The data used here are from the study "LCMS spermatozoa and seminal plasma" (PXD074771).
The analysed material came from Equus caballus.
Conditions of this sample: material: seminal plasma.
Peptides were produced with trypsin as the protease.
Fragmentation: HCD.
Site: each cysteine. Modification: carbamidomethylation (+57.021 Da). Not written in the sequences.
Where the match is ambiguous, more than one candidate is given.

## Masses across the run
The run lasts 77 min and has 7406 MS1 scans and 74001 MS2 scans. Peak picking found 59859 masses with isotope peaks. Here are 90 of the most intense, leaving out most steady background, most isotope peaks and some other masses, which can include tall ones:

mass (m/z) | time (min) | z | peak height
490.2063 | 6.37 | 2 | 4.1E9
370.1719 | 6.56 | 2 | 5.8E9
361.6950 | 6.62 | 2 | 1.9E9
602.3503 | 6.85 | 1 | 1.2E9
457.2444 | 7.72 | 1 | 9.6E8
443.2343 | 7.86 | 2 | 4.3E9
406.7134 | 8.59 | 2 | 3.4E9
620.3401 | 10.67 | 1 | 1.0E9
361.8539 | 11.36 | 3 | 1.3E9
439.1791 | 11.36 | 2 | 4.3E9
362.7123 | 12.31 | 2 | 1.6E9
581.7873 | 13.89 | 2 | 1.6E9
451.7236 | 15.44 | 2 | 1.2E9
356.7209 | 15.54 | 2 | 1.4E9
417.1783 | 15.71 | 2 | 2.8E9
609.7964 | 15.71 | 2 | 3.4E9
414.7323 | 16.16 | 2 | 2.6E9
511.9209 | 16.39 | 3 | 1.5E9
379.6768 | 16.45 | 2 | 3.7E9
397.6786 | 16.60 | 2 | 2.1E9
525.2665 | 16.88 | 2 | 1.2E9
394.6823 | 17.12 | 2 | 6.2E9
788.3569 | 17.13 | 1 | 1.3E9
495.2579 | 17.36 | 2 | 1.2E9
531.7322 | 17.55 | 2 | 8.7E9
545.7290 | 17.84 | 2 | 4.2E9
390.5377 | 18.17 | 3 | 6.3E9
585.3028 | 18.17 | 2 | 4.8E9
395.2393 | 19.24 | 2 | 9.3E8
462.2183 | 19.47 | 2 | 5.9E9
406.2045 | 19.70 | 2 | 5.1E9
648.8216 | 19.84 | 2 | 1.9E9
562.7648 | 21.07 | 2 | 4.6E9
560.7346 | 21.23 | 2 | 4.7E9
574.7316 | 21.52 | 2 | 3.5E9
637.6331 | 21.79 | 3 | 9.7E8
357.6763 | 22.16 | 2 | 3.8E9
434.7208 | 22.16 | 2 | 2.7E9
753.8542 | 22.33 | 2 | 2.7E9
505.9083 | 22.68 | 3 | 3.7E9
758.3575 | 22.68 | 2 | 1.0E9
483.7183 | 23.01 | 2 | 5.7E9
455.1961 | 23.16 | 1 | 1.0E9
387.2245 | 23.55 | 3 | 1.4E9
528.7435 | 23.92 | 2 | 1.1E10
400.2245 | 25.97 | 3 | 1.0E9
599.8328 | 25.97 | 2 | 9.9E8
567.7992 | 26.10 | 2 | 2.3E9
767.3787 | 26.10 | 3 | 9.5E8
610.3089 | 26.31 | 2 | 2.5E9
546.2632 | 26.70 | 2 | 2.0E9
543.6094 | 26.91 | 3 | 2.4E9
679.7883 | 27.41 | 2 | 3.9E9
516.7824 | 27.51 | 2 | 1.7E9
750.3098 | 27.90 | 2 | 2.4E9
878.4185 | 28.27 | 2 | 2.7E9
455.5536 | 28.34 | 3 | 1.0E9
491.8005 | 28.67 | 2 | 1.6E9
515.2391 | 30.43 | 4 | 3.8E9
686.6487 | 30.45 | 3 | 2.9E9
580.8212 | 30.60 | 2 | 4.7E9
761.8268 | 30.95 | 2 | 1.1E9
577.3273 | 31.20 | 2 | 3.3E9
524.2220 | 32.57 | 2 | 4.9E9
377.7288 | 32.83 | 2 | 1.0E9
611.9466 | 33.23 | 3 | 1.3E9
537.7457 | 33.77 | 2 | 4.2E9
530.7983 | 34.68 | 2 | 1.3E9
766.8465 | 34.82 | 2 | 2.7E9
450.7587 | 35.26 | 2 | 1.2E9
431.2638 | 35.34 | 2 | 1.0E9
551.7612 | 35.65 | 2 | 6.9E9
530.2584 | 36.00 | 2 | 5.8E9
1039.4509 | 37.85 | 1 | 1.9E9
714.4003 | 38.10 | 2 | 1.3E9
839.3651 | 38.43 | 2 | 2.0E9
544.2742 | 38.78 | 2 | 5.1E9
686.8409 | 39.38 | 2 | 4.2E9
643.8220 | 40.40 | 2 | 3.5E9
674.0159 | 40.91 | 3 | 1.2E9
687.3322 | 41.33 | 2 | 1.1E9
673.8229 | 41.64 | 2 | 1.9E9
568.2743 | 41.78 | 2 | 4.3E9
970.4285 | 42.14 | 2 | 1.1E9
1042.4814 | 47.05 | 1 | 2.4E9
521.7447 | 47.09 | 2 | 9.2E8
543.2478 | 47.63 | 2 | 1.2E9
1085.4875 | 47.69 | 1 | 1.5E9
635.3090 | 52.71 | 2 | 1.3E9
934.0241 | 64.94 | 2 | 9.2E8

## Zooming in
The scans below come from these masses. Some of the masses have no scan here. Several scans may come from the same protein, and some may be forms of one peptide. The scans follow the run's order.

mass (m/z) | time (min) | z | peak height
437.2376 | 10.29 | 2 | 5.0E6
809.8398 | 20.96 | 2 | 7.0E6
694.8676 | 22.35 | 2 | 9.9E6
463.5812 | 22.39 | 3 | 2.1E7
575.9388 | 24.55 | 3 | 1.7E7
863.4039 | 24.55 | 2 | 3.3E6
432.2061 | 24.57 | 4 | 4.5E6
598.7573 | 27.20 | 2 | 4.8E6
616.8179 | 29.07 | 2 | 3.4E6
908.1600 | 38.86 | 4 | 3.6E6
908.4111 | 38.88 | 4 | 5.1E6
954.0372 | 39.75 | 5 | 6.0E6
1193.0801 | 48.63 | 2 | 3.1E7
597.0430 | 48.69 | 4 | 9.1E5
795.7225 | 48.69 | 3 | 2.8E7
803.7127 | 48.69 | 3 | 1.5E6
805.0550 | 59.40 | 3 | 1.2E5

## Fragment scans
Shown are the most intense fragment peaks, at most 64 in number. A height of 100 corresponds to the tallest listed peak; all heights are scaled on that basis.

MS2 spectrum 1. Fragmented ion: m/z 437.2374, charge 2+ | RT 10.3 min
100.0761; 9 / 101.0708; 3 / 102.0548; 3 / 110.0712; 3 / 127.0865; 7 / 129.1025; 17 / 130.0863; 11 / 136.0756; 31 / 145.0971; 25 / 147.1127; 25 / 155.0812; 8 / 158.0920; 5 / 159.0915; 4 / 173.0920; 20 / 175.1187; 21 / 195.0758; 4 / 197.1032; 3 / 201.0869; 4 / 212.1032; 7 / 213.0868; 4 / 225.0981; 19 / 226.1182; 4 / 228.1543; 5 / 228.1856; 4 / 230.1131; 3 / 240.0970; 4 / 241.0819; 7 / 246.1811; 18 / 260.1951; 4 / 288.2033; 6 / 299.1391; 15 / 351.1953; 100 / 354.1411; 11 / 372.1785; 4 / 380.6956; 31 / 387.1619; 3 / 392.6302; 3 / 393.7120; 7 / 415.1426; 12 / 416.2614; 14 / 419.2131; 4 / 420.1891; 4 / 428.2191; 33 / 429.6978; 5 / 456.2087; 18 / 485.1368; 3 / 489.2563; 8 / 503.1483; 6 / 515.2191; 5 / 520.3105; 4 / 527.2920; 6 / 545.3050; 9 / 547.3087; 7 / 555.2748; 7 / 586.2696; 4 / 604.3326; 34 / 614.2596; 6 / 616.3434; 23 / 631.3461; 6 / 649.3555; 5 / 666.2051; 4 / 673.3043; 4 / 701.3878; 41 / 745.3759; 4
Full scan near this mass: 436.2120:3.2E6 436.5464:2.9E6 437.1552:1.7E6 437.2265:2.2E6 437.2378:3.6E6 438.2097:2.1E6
Peptide matches:
1. ATPGATEVK (0.99)
Fragment annotation: 102.0548 (E immonium), 129.1025 (y1-H2O+), 130.0863 (y1-NH3+), 145.0971 (a2+), 147.1127 (y1+), 155.0812 (b2-H2O+), 173.0920 (b2+), 212.1032 (int. GAT-H2O), 226.1182 (int. PGA), 230.1131 (int. GAT), 246.1811 (y2+), 351.1953 (y7++), 456.2087 (int. PGATE), 547.3087 (y5+), 555.2748 (int. PGATEV), 604.3326 (y6+), 701.3878 (y7+)

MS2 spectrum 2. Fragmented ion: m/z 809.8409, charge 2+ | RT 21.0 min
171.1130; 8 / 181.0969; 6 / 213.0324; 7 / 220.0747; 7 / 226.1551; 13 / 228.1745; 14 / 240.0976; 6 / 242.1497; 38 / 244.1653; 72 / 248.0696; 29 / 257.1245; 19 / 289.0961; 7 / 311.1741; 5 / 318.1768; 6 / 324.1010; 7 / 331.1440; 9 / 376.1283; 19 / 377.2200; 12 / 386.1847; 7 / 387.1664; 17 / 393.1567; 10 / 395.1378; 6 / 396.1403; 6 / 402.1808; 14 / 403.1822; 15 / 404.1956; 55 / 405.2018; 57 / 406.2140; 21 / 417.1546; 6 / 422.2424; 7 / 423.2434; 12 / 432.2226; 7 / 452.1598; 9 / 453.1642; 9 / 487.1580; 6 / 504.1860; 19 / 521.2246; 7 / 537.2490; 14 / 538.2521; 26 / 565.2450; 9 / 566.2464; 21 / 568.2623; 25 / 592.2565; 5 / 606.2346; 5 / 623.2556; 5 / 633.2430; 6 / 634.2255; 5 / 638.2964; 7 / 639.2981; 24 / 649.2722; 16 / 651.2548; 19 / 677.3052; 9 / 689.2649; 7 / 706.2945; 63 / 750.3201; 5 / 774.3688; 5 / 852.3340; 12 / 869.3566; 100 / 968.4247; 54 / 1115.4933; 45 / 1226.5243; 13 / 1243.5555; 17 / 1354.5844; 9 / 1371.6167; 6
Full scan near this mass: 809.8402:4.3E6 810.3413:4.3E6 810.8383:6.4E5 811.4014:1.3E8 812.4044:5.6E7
Peptide matches:
1. SCQQFVYGGCNGNK (0.99)
Fragment annotation: 220.0747 (a2+), 248.0696 (b2+), 257.1245 (int. QQ), 289.0961 (int. CQ), 318.1768 (y3+), 376.1283 (b3+), 404.1956 (int. QQF), 417.1546 (int. CQQ), 432.2226 (y4+), 487.1580 (b4-NH3+), 504.1860 (b4+), 592.2565 (y5+), 623.2556 (a5+), 633.2430 (b5-H2O+), 634.2255 (b5-NH3+), 649.2722 (y6+), 651.2548 (b5+), 689.2649 (y7-NH3+), 706.2945 (y7+), 750.3201 (b6+), 852.3340 (y8-NH3+), 869.3566 (y8+), 968.4247 (y9+), 1115.4933 (y10+), 1226.5243 (y11-NH3+), 1243.5555 (y11+), 1354.5844 (y12-NH3+), 1371.6167 (y12+)

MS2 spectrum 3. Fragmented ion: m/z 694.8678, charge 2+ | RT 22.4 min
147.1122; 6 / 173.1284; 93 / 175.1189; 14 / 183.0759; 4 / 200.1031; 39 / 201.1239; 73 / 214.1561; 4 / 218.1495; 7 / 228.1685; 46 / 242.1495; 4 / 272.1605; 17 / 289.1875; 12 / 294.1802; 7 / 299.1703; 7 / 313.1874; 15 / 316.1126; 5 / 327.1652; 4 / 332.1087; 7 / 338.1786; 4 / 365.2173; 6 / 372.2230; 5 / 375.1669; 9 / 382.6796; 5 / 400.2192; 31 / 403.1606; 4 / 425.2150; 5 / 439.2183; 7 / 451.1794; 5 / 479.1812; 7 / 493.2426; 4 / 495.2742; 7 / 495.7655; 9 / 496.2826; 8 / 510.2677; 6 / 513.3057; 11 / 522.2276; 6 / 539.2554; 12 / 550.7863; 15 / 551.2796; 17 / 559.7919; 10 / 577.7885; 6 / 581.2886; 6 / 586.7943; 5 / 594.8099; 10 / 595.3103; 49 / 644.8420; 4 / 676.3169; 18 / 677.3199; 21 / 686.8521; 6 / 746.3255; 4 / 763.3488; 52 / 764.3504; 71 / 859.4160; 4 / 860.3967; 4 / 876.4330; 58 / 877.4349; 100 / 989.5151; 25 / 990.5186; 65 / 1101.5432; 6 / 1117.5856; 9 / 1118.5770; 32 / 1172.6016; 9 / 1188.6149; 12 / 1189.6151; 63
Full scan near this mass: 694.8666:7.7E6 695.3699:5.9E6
Peptide matches:
1. TVAQIISHNSYR (0.99)
Fragment annotation: 173.1284 (a2+), 175.1189 (y1+), 200.1031 (int. AQ), 201.1239 (b2+), 214.1561 (int. QI-CO), 242.1495 (int. QI), 272.1605 (b3+), 299.1703 (int. VAQ), 313.1874 (int. AQI), 338.1786 (y2+), 372.2230 (a4+), 400.2192 (b4+), 425.2150 (y3+), 513.3057 (b5+), 522.2276 (y4-NH3+), 539.2554 (y4+), 594.8099 (y10++), 676.3169 (y5+), 746.3255 (y6-NH3+), 763.3488 (y6+), 876.4330 (y7+), 989.5151 (y8+), 1117.5856 (y9+), 1188.6149 (y10+)

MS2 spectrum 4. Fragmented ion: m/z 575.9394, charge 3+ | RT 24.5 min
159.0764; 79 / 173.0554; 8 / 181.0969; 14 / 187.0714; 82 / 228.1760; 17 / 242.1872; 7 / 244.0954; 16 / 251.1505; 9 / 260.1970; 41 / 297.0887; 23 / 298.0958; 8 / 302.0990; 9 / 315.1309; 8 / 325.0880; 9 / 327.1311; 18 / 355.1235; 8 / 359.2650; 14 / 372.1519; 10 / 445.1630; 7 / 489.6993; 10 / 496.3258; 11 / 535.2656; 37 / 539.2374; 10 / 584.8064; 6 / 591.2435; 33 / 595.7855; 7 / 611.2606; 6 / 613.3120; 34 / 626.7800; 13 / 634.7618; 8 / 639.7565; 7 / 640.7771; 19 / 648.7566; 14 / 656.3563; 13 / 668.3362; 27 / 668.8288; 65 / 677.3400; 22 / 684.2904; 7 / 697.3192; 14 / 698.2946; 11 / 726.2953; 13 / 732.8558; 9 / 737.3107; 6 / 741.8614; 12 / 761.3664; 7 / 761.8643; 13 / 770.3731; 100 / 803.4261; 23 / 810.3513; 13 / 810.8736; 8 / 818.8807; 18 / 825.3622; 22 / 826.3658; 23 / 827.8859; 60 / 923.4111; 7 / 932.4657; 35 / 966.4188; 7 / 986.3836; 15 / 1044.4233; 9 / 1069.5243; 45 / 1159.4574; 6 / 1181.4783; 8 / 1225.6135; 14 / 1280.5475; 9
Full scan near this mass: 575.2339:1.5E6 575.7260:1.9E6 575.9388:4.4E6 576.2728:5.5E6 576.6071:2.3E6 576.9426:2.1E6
Peptide matches:
1. ADGEQGVHEFCHVLK (0.99)
Fragment annotation: 159.0764 (a2+), 173.0554 (int. DG), 187.0714 (b2+), 242.1872 (y2-H2O+), 244.0954 (b3+), 260.1970 (y2+), 298.0958 (int. CH), 302.0990 (int. DGE), 315.1309 (int. GEQ), 355.1235 (b4-H2O+), 359.2650 (y3+), 372.1519 (int. GEQG), 445.1630 (int. FCH), 496.3258 (y4+), 535.2656 (y8++), 584.8064 (y9++), 613.3120 (y10++), 656.3563 (y5+), 668.3362 (y11-H2O++), 668.8288 (y11-NH3++), 677.3400 (y11++), 732.8558 (y12-H2O++), 741.8614 (y12++), 761.3664 (y13-H2O++), 761.8643 (y13-NH3++), 770.3731 (y13++), 803.4261 (y6+), 818.8807 (y14-H2O++), 827.8859 (y14++), 932.4657 (y7+), 1069.5243 (y8+), 1225.6135 (y10+)

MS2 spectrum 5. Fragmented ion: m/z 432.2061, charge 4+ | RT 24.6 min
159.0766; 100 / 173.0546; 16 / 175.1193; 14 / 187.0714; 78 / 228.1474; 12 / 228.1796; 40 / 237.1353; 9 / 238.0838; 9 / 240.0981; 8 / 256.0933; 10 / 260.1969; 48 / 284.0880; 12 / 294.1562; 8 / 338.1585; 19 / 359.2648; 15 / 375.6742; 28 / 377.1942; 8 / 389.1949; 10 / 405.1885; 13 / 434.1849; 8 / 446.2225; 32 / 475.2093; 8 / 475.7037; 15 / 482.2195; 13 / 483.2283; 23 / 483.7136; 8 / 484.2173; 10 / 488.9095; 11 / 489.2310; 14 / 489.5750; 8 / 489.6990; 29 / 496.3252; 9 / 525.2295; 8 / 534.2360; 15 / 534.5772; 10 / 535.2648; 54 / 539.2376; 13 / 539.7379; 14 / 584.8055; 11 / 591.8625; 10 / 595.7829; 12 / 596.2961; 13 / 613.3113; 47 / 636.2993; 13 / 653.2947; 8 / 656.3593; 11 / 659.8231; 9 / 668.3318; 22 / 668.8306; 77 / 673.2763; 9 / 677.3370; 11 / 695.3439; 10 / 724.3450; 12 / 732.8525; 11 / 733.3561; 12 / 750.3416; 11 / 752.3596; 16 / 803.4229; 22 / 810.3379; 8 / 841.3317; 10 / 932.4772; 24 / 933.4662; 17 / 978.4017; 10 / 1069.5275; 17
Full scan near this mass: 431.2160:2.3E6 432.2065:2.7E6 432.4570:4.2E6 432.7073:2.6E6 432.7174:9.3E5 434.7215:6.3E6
The same neutral mass as scan 4, in a different charge state and at about the same time. Shared peaks include scan 4's y5+, y6+, y7+, y8+, y8++, y9++, y10++ and y11++.
Peptide matches:
1. ADGEQGVHEFCHVLK (0.99)
Fragment annotation: 159.0766 (a2+), 173.0546 (int. DG), 187.0714 (b2+), 237.1353 (int. VH), 260.1969 (y2+), 294.1562 (int. GVH), 359.2648 (y3+), 496.3252 (y4+), 535.2648 (y8++), 584.8055 (y9++), 613.3113 (y10++), 656.3593 (y5+), 668.3318 (y11-H2O++), 668.8306 (y11-NH3++), 677.3370 (y11++), 732.8525 (y12-H2O++), 733.3561 (y12-NH3++), 803.4229 (y6+), 932.4772 (y7+), 1069.5275 (y8+)

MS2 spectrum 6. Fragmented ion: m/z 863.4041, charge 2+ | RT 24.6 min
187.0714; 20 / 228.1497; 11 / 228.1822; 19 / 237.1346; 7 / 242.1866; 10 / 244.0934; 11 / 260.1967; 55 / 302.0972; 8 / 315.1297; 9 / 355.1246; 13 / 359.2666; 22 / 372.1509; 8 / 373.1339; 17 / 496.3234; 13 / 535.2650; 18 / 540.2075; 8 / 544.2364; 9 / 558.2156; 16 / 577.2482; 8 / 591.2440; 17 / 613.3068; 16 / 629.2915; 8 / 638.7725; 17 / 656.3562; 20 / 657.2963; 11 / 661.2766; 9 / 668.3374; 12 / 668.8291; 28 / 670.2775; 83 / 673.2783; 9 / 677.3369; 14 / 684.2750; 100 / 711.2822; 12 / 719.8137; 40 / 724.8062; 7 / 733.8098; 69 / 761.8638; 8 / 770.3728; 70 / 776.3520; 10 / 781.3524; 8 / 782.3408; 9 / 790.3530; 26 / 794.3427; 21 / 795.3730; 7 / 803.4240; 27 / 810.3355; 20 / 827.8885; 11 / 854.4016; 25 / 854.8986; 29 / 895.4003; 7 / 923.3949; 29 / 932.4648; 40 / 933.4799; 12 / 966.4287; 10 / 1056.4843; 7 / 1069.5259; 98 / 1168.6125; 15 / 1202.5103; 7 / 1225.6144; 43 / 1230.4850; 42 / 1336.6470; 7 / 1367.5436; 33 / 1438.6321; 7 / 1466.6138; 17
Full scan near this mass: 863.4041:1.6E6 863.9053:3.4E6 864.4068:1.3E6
Same neutral mass as scan 5, at another charge and at about the same time. Recurring here: scan 5's y4+, y5+, y6+, y7+, y8+, y8++, y10++ and y11++.
Peptide matches:
1. ADGEQGVHEFCHVLK (0.99)
Fragment annotation: 187.0714 (b2+), 237.1346 (int. VH), 242.1866 (y2-H2O+), 244.0934 (b3+), 260.1967 (y2+), 302.0972 (int. DGE), 315.1297 (int. GEQ), 355.1246 (b4-H2O+), 359.2666 (y3+), 372.1509 (int. GEQG), 373.1339 (b4+), 496.3234 (y4+), 535.2650 (y8++), 540.2075 (b6-H2O+), 544.2364 (int. FCHV), 558.2156 (b6+), 613.3068 (y10++), 656.3562 (y5+), 668.3374 (y11-H2O++), 668.8291 (y11-NH3++), 677.3369 (y11++), 684.2750 (b12++), 724.8062 (b13-H2O++), 733.8098 (b13++), 761.8638 (y13-NH3++), 770.3728 (y13++), 781.3524 (b14-H2O++), 790.3530 (b14++), 794.3427 (b8+), 803.4240 (y6+), 827.8885 (y14++), 854.4016 (precursor-H2O++), 854.8986 (precursor-NH3++), 923.3949 (b9+), 932.4648 (y7+), 1069.5259 (y8+), 1225.6144 (y10+), 1230.4850 (b11+), 1336.6470 (y11-NH3+), 1367.5436 (b12+), 1466.6138 (b13+)

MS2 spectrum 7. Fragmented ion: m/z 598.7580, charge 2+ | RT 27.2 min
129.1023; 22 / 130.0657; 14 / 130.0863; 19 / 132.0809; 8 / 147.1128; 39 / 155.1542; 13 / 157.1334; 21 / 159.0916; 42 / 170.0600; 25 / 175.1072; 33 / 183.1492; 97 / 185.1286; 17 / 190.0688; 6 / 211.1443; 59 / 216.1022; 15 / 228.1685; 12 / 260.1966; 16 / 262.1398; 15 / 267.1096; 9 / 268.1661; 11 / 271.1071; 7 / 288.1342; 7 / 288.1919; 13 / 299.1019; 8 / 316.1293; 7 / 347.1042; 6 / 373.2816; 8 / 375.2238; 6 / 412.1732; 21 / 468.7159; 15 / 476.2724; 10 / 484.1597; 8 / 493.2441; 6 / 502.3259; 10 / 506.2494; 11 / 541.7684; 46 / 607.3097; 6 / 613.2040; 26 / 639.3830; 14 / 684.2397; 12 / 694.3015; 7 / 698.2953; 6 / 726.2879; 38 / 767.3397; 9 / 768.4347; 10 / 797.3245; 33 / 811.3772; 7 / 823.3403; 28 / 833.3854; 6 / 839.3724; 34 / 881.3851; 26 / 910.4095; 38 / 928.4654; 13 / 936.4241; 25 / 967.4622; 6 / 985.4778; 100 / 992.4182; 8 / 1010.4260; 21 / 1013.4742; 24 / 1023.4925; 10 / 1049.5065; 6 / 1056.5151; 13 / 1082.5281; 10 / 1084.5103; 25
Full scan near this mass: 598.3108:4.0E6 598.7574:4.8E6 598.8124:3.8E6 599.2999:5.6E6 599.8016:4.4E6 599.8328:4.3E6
Peptide matches:
1. WENCMTIDK (0.99)
Fragment annotation: 129.1023 (y1-H2O+), 130.0863 (y1-NH3+), 147.1128 (y1+), 159.0916 (W immonium), 262.1398 (y2+), 288.1342 (a2+), 316.1293 (b2+), 375.2238 (y3+), 476.2724 (y4+), 607.3097 (y5+), 767.3397 (y6+), 881.3851 (y7+), 992.4182 (y8-H2O+), 1010.4260 (y8+)

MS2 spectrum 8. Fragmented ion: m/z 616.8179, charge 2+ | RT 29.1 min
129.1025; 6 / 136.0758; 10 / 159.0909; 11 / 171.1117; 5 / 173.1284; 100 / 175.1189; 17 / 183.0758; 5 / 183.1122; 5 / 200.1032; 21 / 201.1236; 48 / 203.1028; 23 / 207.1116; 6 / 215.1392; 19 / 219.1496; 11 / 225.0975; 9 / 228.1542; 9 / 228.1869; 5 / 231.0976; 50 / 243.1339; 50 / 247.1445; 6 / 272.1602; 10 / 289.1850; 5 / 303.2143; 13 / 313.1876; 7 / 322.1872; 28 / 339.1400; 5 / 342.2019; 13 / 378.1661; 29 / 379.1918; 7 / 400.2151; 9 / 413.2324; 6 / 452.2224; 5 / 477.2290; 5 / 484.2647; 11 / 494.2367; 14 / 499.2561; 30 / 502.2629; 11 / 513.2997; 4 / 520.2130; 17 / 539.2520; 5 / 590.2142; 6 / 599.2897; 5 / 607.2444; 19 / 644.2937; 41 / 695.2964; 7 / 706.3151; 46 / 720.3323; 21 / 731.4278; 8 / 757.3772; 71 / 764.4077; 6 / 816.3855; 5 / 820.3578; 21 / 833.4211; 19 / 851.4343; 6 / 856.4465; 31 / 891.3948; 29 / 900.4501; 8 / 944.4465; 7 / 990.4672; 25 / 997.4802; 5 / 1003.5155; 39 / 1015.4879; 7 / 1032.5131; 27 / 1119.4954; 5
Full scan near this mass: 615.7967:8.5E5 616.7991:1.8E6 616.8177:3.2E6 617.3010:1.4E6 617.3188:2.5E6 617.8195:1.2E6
Against scan 3, the neutral mass is about 156.10 Da lighter. The peaks in common include scan 3's b2+, b3+, b4+ and b5+. Shifted by that mass: scan 3's y5+ to 520.2130 (y4+ here), y6+ to 607.2444 (y5+ here), y7+ to 720.3323 (y6+ here), y8+ to 833.4211 (y7+ here), y10+ to 1032.5131 (y9+ here).
Peptide matches:
1. TVAQIISHNSY (0.99)
Fragment annotation: 136.0758 (Y immonium), 173.1284 (a2+), 183.1122 (b2-H2O+), 201.1236 (b2+), 272.1602 (b3+), 313.1876 (int. AQI), 339.1400 (int. SHN), 400.2151 (b4+), 452.2224 (int. ISHN), 513.2997 (b5+), 520.2130 (y4+), 590.2142 (y5-NH3+), 607.2444 (y5+), 720.3323 (y6+), 816.3855 (y7-NH3+), 833.4211 (y7+), 944.4465 (y8-NH3+), 1015.4879 (y9-NH3+), 1032.5131 (y9+)

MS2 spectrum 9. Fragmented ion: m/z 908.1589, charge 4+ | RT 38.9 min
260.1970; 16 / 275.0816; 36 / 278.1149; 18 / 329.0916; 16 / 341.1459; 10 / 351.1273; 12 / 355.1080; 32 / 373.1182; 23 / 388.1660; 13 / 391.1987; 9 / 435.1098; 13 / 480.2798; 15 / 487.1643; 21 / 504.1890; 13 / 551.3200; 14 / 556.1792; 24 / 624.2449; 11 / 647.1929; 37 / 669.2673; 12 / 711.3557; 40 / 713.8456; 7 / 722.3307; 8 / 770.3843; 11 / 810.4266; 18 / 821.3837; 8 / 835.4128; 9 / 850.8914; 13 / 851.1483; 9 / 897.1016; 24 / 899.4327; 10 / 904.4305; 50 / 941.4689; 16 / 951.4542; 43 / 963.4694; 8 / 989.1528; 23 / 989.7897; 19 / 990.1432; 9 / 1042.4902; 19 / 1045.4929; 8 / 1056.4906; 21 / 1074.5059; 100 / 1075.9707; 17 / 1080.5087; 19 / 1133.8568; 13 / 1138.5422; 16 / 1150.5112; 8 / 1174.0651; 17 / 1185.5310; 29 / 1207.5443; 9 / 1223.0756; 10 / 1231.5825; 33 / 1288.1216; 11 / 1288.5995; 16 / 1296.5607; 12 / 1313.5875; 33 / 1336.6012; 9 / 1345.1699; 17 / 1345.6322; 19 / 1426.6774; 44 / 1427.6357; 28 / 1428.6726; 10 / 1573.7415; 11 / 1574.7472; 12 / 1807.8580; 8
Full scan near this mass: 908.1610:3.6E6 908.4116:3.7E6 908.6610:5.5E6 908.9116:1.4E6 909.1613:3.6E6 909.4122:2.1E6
Peptide matches:
1. ETCNCLYNIDAKPNEPHFIQEDMVCAGYLK (0.99)
Fragment annotation: 260.1970 (y2+), 275.0816 (int. CN), 278.1149 (int. YN), 341.1459 (int. PNE), 373.1182 (b3-H2O+), 388.1660 (int. NCL), 391.1987 (int. LYN), 435.1098 (int. CNC), 480.2798 (y4+), 487.1643 (b4-H2O+), 551.3200 (y5+), 647.1929 (b5-H2O+), 711.3557 (y6+), 713.8456 (y12++), 722.3307 (int. PNEPHF), 810.4266 (y7+), 821.3837 (y21+++), 897.1016 (y23+++), 904.4305 (y15++), 941.4689 (y8+), 951.4542 (y24+++), 989.1528 (y25+++), 1042.4902 (y26+++), 1056.4906 (y9+), 1074.5059 (y18++), 1080.5087 (y27+++), 1133.8568 (y28+++), 1138.5422 (y19++), 1150.5112 (b19-NH3++), 1174.0651 (y20++), 1185.5310 (y10+), 1223.0756 (b20++), 1231.5825 (y21++), 1288.1216 (y22++), 1296.5607 (y11-NH3+), 1313.5875 (y11+), 1426.6774 (y12+), 1573.7415 (y13+), 1574.7472 (y13+ M+1), 1807.8580 (y15+)

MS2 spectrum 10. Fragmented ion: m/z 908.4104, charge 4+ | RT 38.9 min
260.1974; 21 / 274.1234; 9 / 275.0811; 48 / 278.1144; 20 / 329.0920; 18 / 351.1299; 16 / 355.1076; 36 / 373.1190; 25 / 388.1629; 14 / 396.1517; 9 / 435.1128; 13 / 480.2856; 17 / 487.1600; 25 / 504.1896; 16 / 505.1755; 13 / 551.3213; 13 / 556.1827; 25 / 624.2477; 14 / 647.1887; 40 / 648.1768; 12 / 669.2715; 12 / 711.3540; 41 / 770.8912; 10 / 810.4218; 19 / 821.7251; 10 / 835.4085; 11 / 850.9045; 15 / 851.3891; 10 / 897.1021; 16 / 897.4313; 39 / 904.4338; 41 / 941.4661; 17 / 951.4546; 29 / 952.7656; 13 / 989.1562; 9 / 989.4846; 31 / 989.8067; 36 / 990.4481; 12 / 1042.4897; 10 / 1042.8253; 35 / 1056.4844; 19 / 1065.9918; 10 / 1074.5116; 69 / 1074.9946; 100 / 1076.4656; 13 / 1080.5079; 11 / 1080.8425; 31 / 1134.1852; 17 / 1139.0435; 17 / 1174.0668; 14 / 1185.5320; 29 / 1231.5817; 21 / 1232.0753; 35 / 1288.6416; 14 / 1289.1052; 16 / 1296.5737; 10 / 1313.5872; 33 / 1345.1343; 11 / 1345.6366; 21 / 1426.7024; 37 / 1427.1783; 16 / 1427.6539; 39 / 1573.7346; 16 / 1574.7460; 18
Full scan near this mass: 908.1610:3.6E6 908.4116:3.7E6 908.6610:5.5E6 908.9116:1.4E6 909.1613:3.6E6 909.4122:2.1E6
Peptide matches:
1. ETCNCLYNIDAKPNEPHFIQEDMVCAGYLK picked at isotope +1 (0.85)
2. ETCNCLYNIDAKPN[Deamidated]EPHFIQEDMVCAGYLK (0.10)
The extra dalton could be deamidation or an isotope peak.
Fragment annotation for the first candidate: 260.1974 (y2+), 274.1234 (int. CL), 275.0811 (int. CN), 278.1144 (int. YN), 373.1190 (b3-H2O+), 435.1128 (int. CNC), 480.2856 (y4+), 487.1600 (b4-H2O+), 505.1755 (b4+), 551.3213 (y5+), 647.1887 (b5-H2O+), 648.1768 (b5-NH3+), 711.3540 (y6+), 810.4218 (y7+), 897.1021 (y23+++), 897.4313 (y23+++ M+1), 904.4338 (y15++), 941.4661 (y8+), 951.4546 (y24+++), 989.1562 (y25+++), 989.4846 (y25+++ M+1), 1042.4897 (y26+++), 1042.8253 (y26+++ M+1), 1056.4844 (y9+), 1065.9918 (y18-NH3++), 1074.5116 (y18++), 1080.5079 (y27+++), 1080.8425 (y27+++ M+1), 1174.0668 (y20++), 1185.5320 (y10+), 1231.5817 (y21++), 1232.0753 (y21++ M+1), 1296.5737 (y11-NH3+), 1313.5872 (y11+), 1345.1343 (y23++), 1345.6366 (y23++ M+1), 1573.7346 (y13+), 1574.7460 (y13+ M+1)

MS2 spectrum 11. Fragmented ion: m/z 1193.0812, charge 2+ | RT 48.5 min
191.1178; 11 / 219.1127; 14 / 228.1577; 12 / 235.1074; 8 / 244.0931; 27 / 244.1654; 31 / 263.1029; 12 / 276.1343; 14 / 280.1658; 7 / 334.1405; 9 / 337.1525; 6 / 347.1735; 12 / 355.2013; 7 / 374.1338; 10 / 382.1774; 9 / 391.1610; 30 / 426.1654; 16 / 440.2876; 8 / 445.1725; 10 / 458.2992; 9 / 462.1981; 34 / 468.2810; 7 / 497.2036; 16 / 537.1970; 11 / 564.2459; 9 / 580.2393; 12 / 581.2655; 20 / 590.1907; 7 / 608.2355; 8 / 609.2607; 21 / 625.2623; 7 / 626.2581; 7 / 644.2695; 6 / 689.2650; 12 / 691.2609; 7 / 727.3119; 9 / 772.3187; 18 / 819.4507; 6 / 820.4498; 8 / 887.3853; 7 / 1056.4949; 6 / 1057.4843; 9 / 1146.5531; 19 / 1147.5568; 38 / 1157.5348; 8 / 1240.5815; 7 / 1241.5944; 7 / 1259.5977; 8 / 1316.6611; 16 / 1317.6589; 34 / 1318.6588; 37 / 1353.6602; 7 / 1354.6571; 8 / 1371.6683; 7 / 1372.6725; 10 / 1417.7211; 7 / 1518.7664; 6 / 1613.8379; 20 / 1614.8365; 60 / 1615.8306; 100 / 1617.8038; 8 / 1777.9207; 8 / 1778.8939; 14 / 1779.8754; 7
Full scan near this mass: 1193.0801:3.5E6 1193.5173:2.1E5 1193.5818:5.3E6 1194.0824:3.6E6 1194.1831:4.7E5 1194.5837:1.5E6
Peptide matches:
1. AFQDFYPTVGLPDDMMVTLPK (0.99)
Fragment annotation: 191.1178 (a2+), 219.1127 (b2+), 244.1654 (y2+), 347.1735 (b3+), 391.1610 (int. FQD), 426.1654 (int. DFY), 440.2876 (y4-H2O+), 445.1725 (b4-NH3+), 458.2992 (y4+), 462.1981 (b4+), 468.2810 (int. PTVGL), 590.1907 (int. PDDMM), 609.2607 (b5+), 689.2650 (int. PDDMMV), 772.3187 (b6+), 819.4507 (y7+), 1146.5531 (y10+), 1316.6611 (y12+), 1318.6588 (b12-H2O+), 1613.8379 (y15+)

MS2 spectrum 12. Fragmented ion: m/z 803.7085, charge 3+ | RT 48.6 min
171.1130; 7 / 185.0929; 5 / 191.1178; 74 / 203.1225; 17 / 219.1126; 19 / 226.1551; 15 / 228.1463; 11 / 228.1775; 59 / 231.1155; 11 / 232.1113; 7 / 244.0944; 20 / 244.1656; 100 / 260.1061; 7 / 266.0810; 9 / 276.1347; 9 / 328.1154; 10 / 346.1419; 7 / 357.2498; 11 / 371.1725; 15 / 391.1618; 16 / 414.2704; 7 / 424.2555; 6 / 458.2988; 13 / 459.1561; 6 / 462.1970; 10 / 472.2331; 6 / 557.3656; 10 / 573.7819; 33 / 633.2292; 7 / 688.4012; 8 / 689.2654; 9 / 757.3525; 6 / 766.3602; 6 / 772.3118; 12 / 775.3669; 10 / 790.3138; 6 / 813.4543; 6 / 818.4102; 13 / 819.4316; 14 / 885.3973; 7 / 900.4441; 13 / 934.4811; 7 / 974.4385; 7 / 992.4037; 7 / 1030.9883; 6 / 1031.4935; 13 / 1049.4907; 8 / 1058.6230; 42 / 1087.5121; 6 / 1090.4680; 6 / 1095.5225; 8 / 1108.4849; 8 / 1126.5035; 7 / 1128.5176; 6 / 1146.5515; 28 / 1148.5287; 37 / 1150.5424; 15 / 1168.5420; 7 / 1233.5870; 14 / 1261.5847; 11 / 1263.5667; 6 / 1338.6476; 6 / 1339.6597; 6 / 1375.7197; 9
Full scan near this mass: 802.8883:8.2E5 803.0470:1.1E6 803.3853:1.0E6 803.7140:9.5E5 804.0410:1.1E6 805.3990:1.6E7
Against scan 11, the neutral mass is about 23.96 Da heavier. The peaks in common include scan 11's b2+, y2+, y4+, y7+ and y10+. Shifted by that mass: that scan's b5+ to 633.2292.
Peptide matches:
1. AFQDFYPTVGLPDDMMVTLPK plus an aluminium ion in place of three protons (+23.958 Da), site not determined (0.90)
Fragment annotation: 191.1178 (a2+), 219.1126 (b2+), 226.1551 (y2-H2O+), 244.1656 (y2+), 328.1154 (int. PDD), 357.2498 (y3+), 458.2988 (y4+), 459.1561 (int. PDDM), 557.3656 (y5+), 573.7819 (y10++), 633.2292 (b5+), 688.4012 (y6+), 689.2654 (int. PDDMMV), 819.4316 (y7+), 934.4811 (y8+), 1031.4935 (y9-H2O+), 1049.4907 (y9+), 1087.5121 (y19-NH3++), 1146.5515 (y10+), 1263.5667 (b11+)

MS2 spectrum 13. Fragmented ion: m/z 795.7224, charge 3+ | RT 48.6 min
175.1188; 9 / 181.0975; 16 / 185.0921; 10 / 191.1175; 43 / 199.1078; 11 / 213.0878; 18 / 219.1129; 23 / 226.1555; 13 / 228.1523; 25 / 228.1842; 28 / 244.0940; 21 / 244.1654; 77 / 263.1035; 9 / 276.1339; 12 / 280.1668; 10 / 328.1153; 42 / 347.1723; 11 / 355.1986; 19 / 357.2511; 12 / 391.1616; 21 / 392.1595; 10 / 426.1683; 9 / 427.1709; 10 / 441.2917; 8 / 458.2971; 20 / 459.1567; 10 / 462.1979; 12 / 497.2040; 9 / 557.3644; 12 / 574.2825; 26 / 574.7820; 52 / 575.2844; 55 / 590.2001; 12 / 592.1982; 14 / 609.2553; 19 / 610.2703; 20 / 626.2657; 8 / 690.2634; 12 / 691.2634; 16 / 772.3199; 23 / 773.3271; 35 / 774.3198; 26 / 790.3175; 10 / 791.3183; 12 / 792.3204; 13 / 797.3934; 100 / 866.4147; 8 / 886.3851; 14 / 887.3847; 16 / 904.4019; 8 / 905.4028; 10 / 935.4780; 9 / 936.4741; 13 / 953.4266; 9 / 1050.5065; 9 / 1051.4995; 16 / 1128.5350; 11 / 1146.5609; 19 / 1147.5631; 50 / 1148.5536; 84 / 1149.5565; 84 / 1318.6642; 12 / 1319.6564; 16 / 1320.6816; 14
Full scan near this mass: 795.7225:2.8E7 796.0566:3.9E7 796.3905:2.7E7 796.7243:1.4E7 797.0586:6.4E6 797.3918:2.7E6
Same neutral mass as scan 11, at another charge and at about the same time. The peaks in common include scan 11's b2+, b3+, b4+, b6+, y2+, y4+ and y10+.
Peptide matches:
1. AFQDFYPTVGLPDDMMVTLPK (0.99)
Fragment annotation: 191.1175 (a2+), 219.1129 (b2+), 226.1555 (y2-H2O+), 244.1654 (y2+), 328.1153 (int. PDD), 347.1723 (b3+), 355.1986 (int. PTVG), 357.2511 (y3+), 391.1616 (int. FQD), 426.1683 (int. DFY), 458.2971 (y4+), 459.1567 (int. PDDM), 462.1979 (b4+), 557.3644 (y5+), 772.3199 (b6+), 1051.4995 (b9-H2O+), 1128.5350 (y10-H2O+), 1146.5609 (y10+), 1148.5536 (y20-H2O++), 1318.6642 (b12-H2O+), 1319.6564 (b12-H2O+ M+1)

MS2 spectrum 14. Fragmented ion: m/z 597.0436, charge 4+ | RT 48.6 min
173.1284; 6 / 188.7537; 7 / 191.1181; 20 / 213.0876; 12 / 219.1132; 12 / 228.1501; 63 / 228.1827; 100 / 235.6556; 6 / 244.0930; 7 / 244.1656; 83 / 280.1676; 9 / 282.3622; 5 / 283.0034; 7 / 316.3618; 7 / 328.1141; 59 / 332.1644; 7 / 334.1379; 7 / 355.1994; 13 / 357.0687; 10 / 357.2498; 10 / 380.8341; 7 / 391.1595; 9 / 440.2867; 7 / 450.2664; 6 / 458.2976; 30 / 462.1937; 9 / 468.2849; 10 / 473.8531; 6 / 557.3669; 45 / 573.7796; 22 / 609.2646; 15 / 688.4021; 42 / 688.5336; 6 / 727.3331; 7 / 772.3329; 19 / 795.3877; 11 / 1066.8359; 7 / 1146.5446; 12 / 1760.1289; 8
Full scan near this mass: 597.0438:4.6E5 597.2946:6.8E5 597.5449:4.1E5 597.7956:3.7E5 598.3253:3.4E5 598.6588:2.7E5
The same neutral mass as scan 13, in a different charge state and at about the same time. The peaks in common include scan 13's b2+, b4+, b6+, y2+, y3+, y4+, y5+ and y10+.
Peptide matches:
1. AFQDFYPTVGLPDDMMVTLPK (0.99)
Fragment annotation: 191.1181 (a2+), 213.0876 (int. PD), 219.1132 (b2+), 244.0930 (int. QD), 244.1656 (y2+), 328.1141 (int. PDD), 332.1644 (int. MVT), 355.1994 (int. PTVG), 357.2498 (y3+), 391.1595 (int. FQD), 440.2867 (y4-H2O+), 458.2976 (y4+), 462.1937 (b4+), 468.2849 (int. PTVGL), 557.3669 (y5+), 573.7796 (y10++), 609.2646 (b5+), 688.4021 (y6+), 772.3329 (b6+), 1146.5446 (y10+)

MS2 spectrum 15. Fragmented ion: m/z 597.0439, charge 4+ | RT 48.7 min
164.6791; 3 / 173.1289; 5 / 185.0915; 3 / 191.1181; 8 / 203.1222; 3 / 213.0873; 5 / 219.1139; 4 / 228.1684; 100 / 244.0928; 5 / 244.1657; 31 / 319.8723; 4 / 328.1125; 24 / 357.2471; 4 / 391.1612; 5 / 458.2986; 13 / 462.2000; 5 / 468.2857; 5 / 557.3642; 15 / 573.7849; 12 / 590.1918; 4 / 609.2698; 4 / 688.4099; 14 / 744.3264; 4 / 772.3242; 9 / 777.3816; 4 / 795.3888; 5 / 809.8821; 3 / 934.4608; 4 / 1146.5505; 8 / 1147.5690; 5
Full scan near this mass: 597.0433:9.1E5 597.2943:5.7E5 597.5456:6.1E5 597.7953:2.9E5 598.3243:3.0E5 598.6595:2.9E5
Same neutral mass as scan 13, at another charge and at about the same time. Recurring here: that scan's b2+, b4+, b6+, y2+, y3+, y4+, y5+ and y10+.
Peptide matches:
1. AFQDFYPTVGLPDDMMVTLPK (0.99)
Fragment annotation: 185.0915 (int. PD-CO), 191.1181 (a2+), 213.0873 (int. PD), 219.1139 (b2+), 244.0928 (int. QD), 244.1657 (y2+), 328.1125 (int. PDD), 357.2471 (y3+), 391.1612 (int. FQD), 458.2986 (y4+), 462.2000 (b4+), 468.2857 (int. PTVGL), 557.3642 (y5+), 573.7849 (y10++), 590.1918 (int. PDDMM), 609.2698 (b5+), 688.4099 (y6+), 772.3242 (b6+), 934.4608 (y8+), 1146.5505 (y10+)

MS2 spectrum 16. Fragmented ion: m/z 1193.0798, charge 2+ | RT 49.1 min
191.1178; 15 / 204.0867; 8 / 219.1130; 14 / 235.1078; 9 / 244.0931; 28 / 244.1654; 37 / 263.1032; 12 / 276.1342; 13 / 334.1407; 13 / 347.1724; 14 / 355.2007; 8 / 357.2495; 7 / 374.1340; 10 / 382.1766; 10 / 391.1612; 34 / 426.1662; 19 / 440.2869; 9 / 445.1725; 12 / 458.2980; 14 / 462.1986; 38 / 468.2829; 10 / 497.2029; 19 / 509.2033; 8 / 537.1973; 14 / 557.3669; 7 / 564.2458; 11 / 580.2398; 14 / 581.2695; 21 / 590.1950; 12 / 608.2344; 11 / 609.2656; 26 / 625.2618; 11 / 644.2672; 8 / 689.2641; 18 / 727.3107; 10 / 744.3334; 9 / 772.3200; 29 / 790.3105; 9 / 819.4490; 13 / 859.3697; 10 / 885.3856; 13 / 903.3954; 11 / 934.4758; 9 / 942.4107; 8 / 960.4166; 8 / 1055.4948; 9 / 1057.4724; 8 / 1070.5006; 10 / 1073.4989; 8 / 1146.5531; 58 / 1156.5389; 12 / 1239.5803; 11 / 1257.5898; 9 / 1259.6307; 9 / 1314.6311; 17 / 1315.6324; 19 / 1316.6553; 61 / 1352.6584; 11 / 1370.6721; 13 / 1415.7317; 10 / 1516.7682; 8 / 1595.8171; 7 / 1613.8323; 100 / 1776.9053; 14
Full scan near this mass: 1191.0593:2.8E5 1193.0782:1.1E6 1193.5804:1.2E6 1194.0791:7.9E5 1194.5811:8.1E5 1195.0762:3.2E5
The same neutral mass as scan 14, at another charge and at about the same time. Shared peaks include that scan's b4+, b5+, b6+, y2+, y3+, y4+, y5+ and y10+.
Peptide matches:
1. AFQDFYPTVGLPDDMMVTLPK (0.99)
Fragment annotation: 191.1178 (a2+), 219.1130 (b2+), 235.1078 (int. DF-CO), 244.0931 (int. QD), 244.1654 (y2+), 263.1032 (int. DF), 276.1342 (int. FQ), 347.1724 (b3+), 355.2007 (int. PTVG), 357.2495 (y3+), 391.1612 (int. FQD), 426.1662 (int. DFY), 440.2869 (y4-H2O+), 445.1725 (b4-NH3+), 458.2980 (y4+), 462.1986 (b4+), 468.2829 (int. PTVGL), 557.3669 (y5+), 581.2695 (a5+), 590.1950 (int. PDDMM), 609.2656 (b5+), 689.2641 (int. PDDMMV), 744.3334 (a6+), 772.3200 (b6+), 819.4490 (y7+), 934.4758 (y8+), 1146.5531 (y10+), 1259.6307 (y11+), 1316.6553 (y12+), 1415.7317 (y13+), 1516.7682 (y14+), 1595.8171 (y15-H2O+), 1613.8323 (y15+), 1776.9053 (y16+)

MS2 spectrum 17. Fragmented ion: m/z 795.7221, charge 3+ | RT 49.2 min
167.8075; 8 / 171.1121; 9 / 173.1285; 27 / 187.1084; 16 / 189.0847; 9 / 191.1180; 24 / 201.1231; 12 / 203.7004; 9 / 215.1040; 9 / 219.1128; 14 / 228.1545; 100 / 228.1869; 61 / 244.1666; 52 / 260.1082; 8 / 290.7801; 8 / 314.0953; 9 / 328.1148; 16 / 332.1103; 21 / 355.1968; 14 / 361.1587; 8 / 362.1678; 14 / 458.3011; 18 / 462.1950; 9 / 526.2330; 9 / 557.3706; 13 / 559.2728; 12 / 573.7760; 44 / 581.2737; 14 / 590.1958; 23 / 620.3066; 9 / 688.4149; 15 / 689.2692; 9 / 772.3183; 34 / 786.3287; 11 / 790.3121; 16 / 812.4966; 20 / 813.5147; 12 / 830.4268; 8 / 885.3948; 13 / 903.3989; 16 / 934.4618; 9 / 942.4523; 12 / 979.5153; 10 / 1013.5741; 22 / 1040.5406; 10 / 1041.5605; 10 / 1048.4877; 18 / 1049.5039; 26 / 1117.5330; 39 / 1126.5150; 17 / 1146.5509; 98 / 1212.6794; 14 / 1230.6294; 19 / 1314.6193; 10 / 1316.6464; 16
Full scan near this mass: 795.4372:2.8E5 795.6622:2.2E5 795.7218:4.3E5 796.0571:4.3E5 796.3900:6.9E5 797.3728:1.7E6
Same neutral mass as scan 16, in a different charge state and at about the same time. Recurring here: that scan's b4+, b6+, y2+, y4+, y5+, y8+, y10+ and y12+.
Peptide matches:
1. AFQDFYPTVGLPDDMMVTLPK (0.99)
Fragment annotation: 191.1180 (a2+), 219.1128 (b2+), 244.1666 (y2+), 328.1148 (int. PDD), 355.1968 (int. PTVG), 362.1678 (int. YPT), 458.3011 (y4+), 462.1950 (b4+), 557.3706 (y5+), 573.7760 (y10++), 590.1958 (int. PDDMM), 688.4149 (y6+), 772.3183 (b6+), 934.4618 (y8+), 1049.5039 (y9+), 1126.5150 (b10+), 1146.5509 (y10+), 1316.6464 (y12+)

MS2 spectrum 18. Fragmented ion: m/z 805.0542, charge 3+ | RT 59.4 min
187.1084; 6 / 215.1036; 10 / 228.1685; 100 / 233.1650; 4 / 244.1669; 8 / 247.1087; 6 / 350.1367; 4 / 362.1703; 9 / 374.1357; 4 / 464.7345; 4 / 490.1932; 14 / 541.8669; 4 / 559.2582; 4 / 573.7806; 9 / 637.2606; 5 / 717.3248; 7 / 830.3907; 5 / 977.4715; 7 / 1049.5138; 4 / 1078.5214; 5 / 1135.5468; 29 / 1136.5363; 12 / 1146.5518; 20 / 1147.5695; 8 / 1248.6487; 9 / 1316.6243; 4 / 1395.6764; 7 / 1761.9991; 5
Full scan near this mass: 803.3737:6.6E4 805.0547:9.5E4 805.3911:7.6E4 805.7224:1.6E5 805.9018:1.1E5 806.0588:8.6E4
Peptide matches:
1. [Formyl]-AFQDFYPTVGLPDDMMVTLPK (0.40)
Fragment annotation: 244.1669 (y2+), 247.1087 (b2+), 362.1703 (int. YPT), 490.1932 (b4+), 573.7806 (y10++), 637.2606 (b5+), 1049.5138 (y9+), 1146.5518 (y10+)

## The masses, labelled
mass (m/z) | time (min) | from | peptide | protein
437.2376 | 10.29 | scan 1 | ATPGATEVK | FUCA2
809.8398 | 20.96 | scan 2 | SCQQFVYGGCNGNK | SPINT2
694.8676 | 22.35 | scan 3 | TVAQIISHNSYR | PRSS8
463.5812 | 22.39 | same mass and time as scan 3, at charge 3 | TVAQIISHNSYR | PRSS8
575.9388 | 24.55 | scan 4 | ADGEQGVHEFCHVLK | SPINT2
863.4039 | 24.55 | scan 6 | ADGEQGVHEFCHVLK | SPINT2
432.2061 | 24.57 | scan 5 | ADGEQGVHEFCHVLK | SPINT2
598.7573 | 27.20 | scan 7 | WENCMTIDK | FUCA2
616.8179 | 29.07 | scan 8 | TVAQIISHNSY | PRSS8
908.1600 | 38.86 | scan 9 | ETCNCLYNIDAKPNEPHFIQEDMVCAGYLK | PRSS8
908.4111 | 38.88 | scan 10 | ETCNCLYNIDAKPNEPHFIQEDMVCAGYLK picked at isotope +1 | PRSS8
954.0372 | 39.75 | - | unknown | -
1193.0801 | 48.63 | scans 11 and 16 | AFQDFYPTVGLPDDMMVTLPK | LCN15
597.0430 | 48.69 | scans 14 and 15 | AFQDFYPTVGLPDDMMVTLPK | LCN15
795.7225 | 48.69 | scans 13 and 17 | AFQDFYPTVGLPDDMMVTLPK | LCN15
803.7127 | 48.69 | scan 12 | AFQDFYPTVGLPDDMMVTLPK with an aluminium ion in place of three protons (+23.958 Da); the site is not settled | LCN15
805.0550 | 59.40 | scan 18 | [Formyl]-AFQDFYPTVGLPDDMMVTLPK (only a guess) | LCN15, if the peptide is right

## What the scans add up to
- Scans 1 and 7: 2 peptides of Tissue alpha-L-fucosidase (FUCA2, A0A9L0RV42). These scans cover residues 352-360 and 476-484 of its 528 residues.
- Scans 2, 4, 5 and 6: 2 peptides of Kunitz-type protease inhibitor 2 (SPINT2, A0A9L0TPN1). These scans cover residues 172-186 and 206-219 of its 409 residues.
- Scans 3, 8, 9 and 10: 3 peptides of Serine protease 8 (PRSS8, F7BC37). These scans cover residues 131-142 and 214-243 of its 353 residues.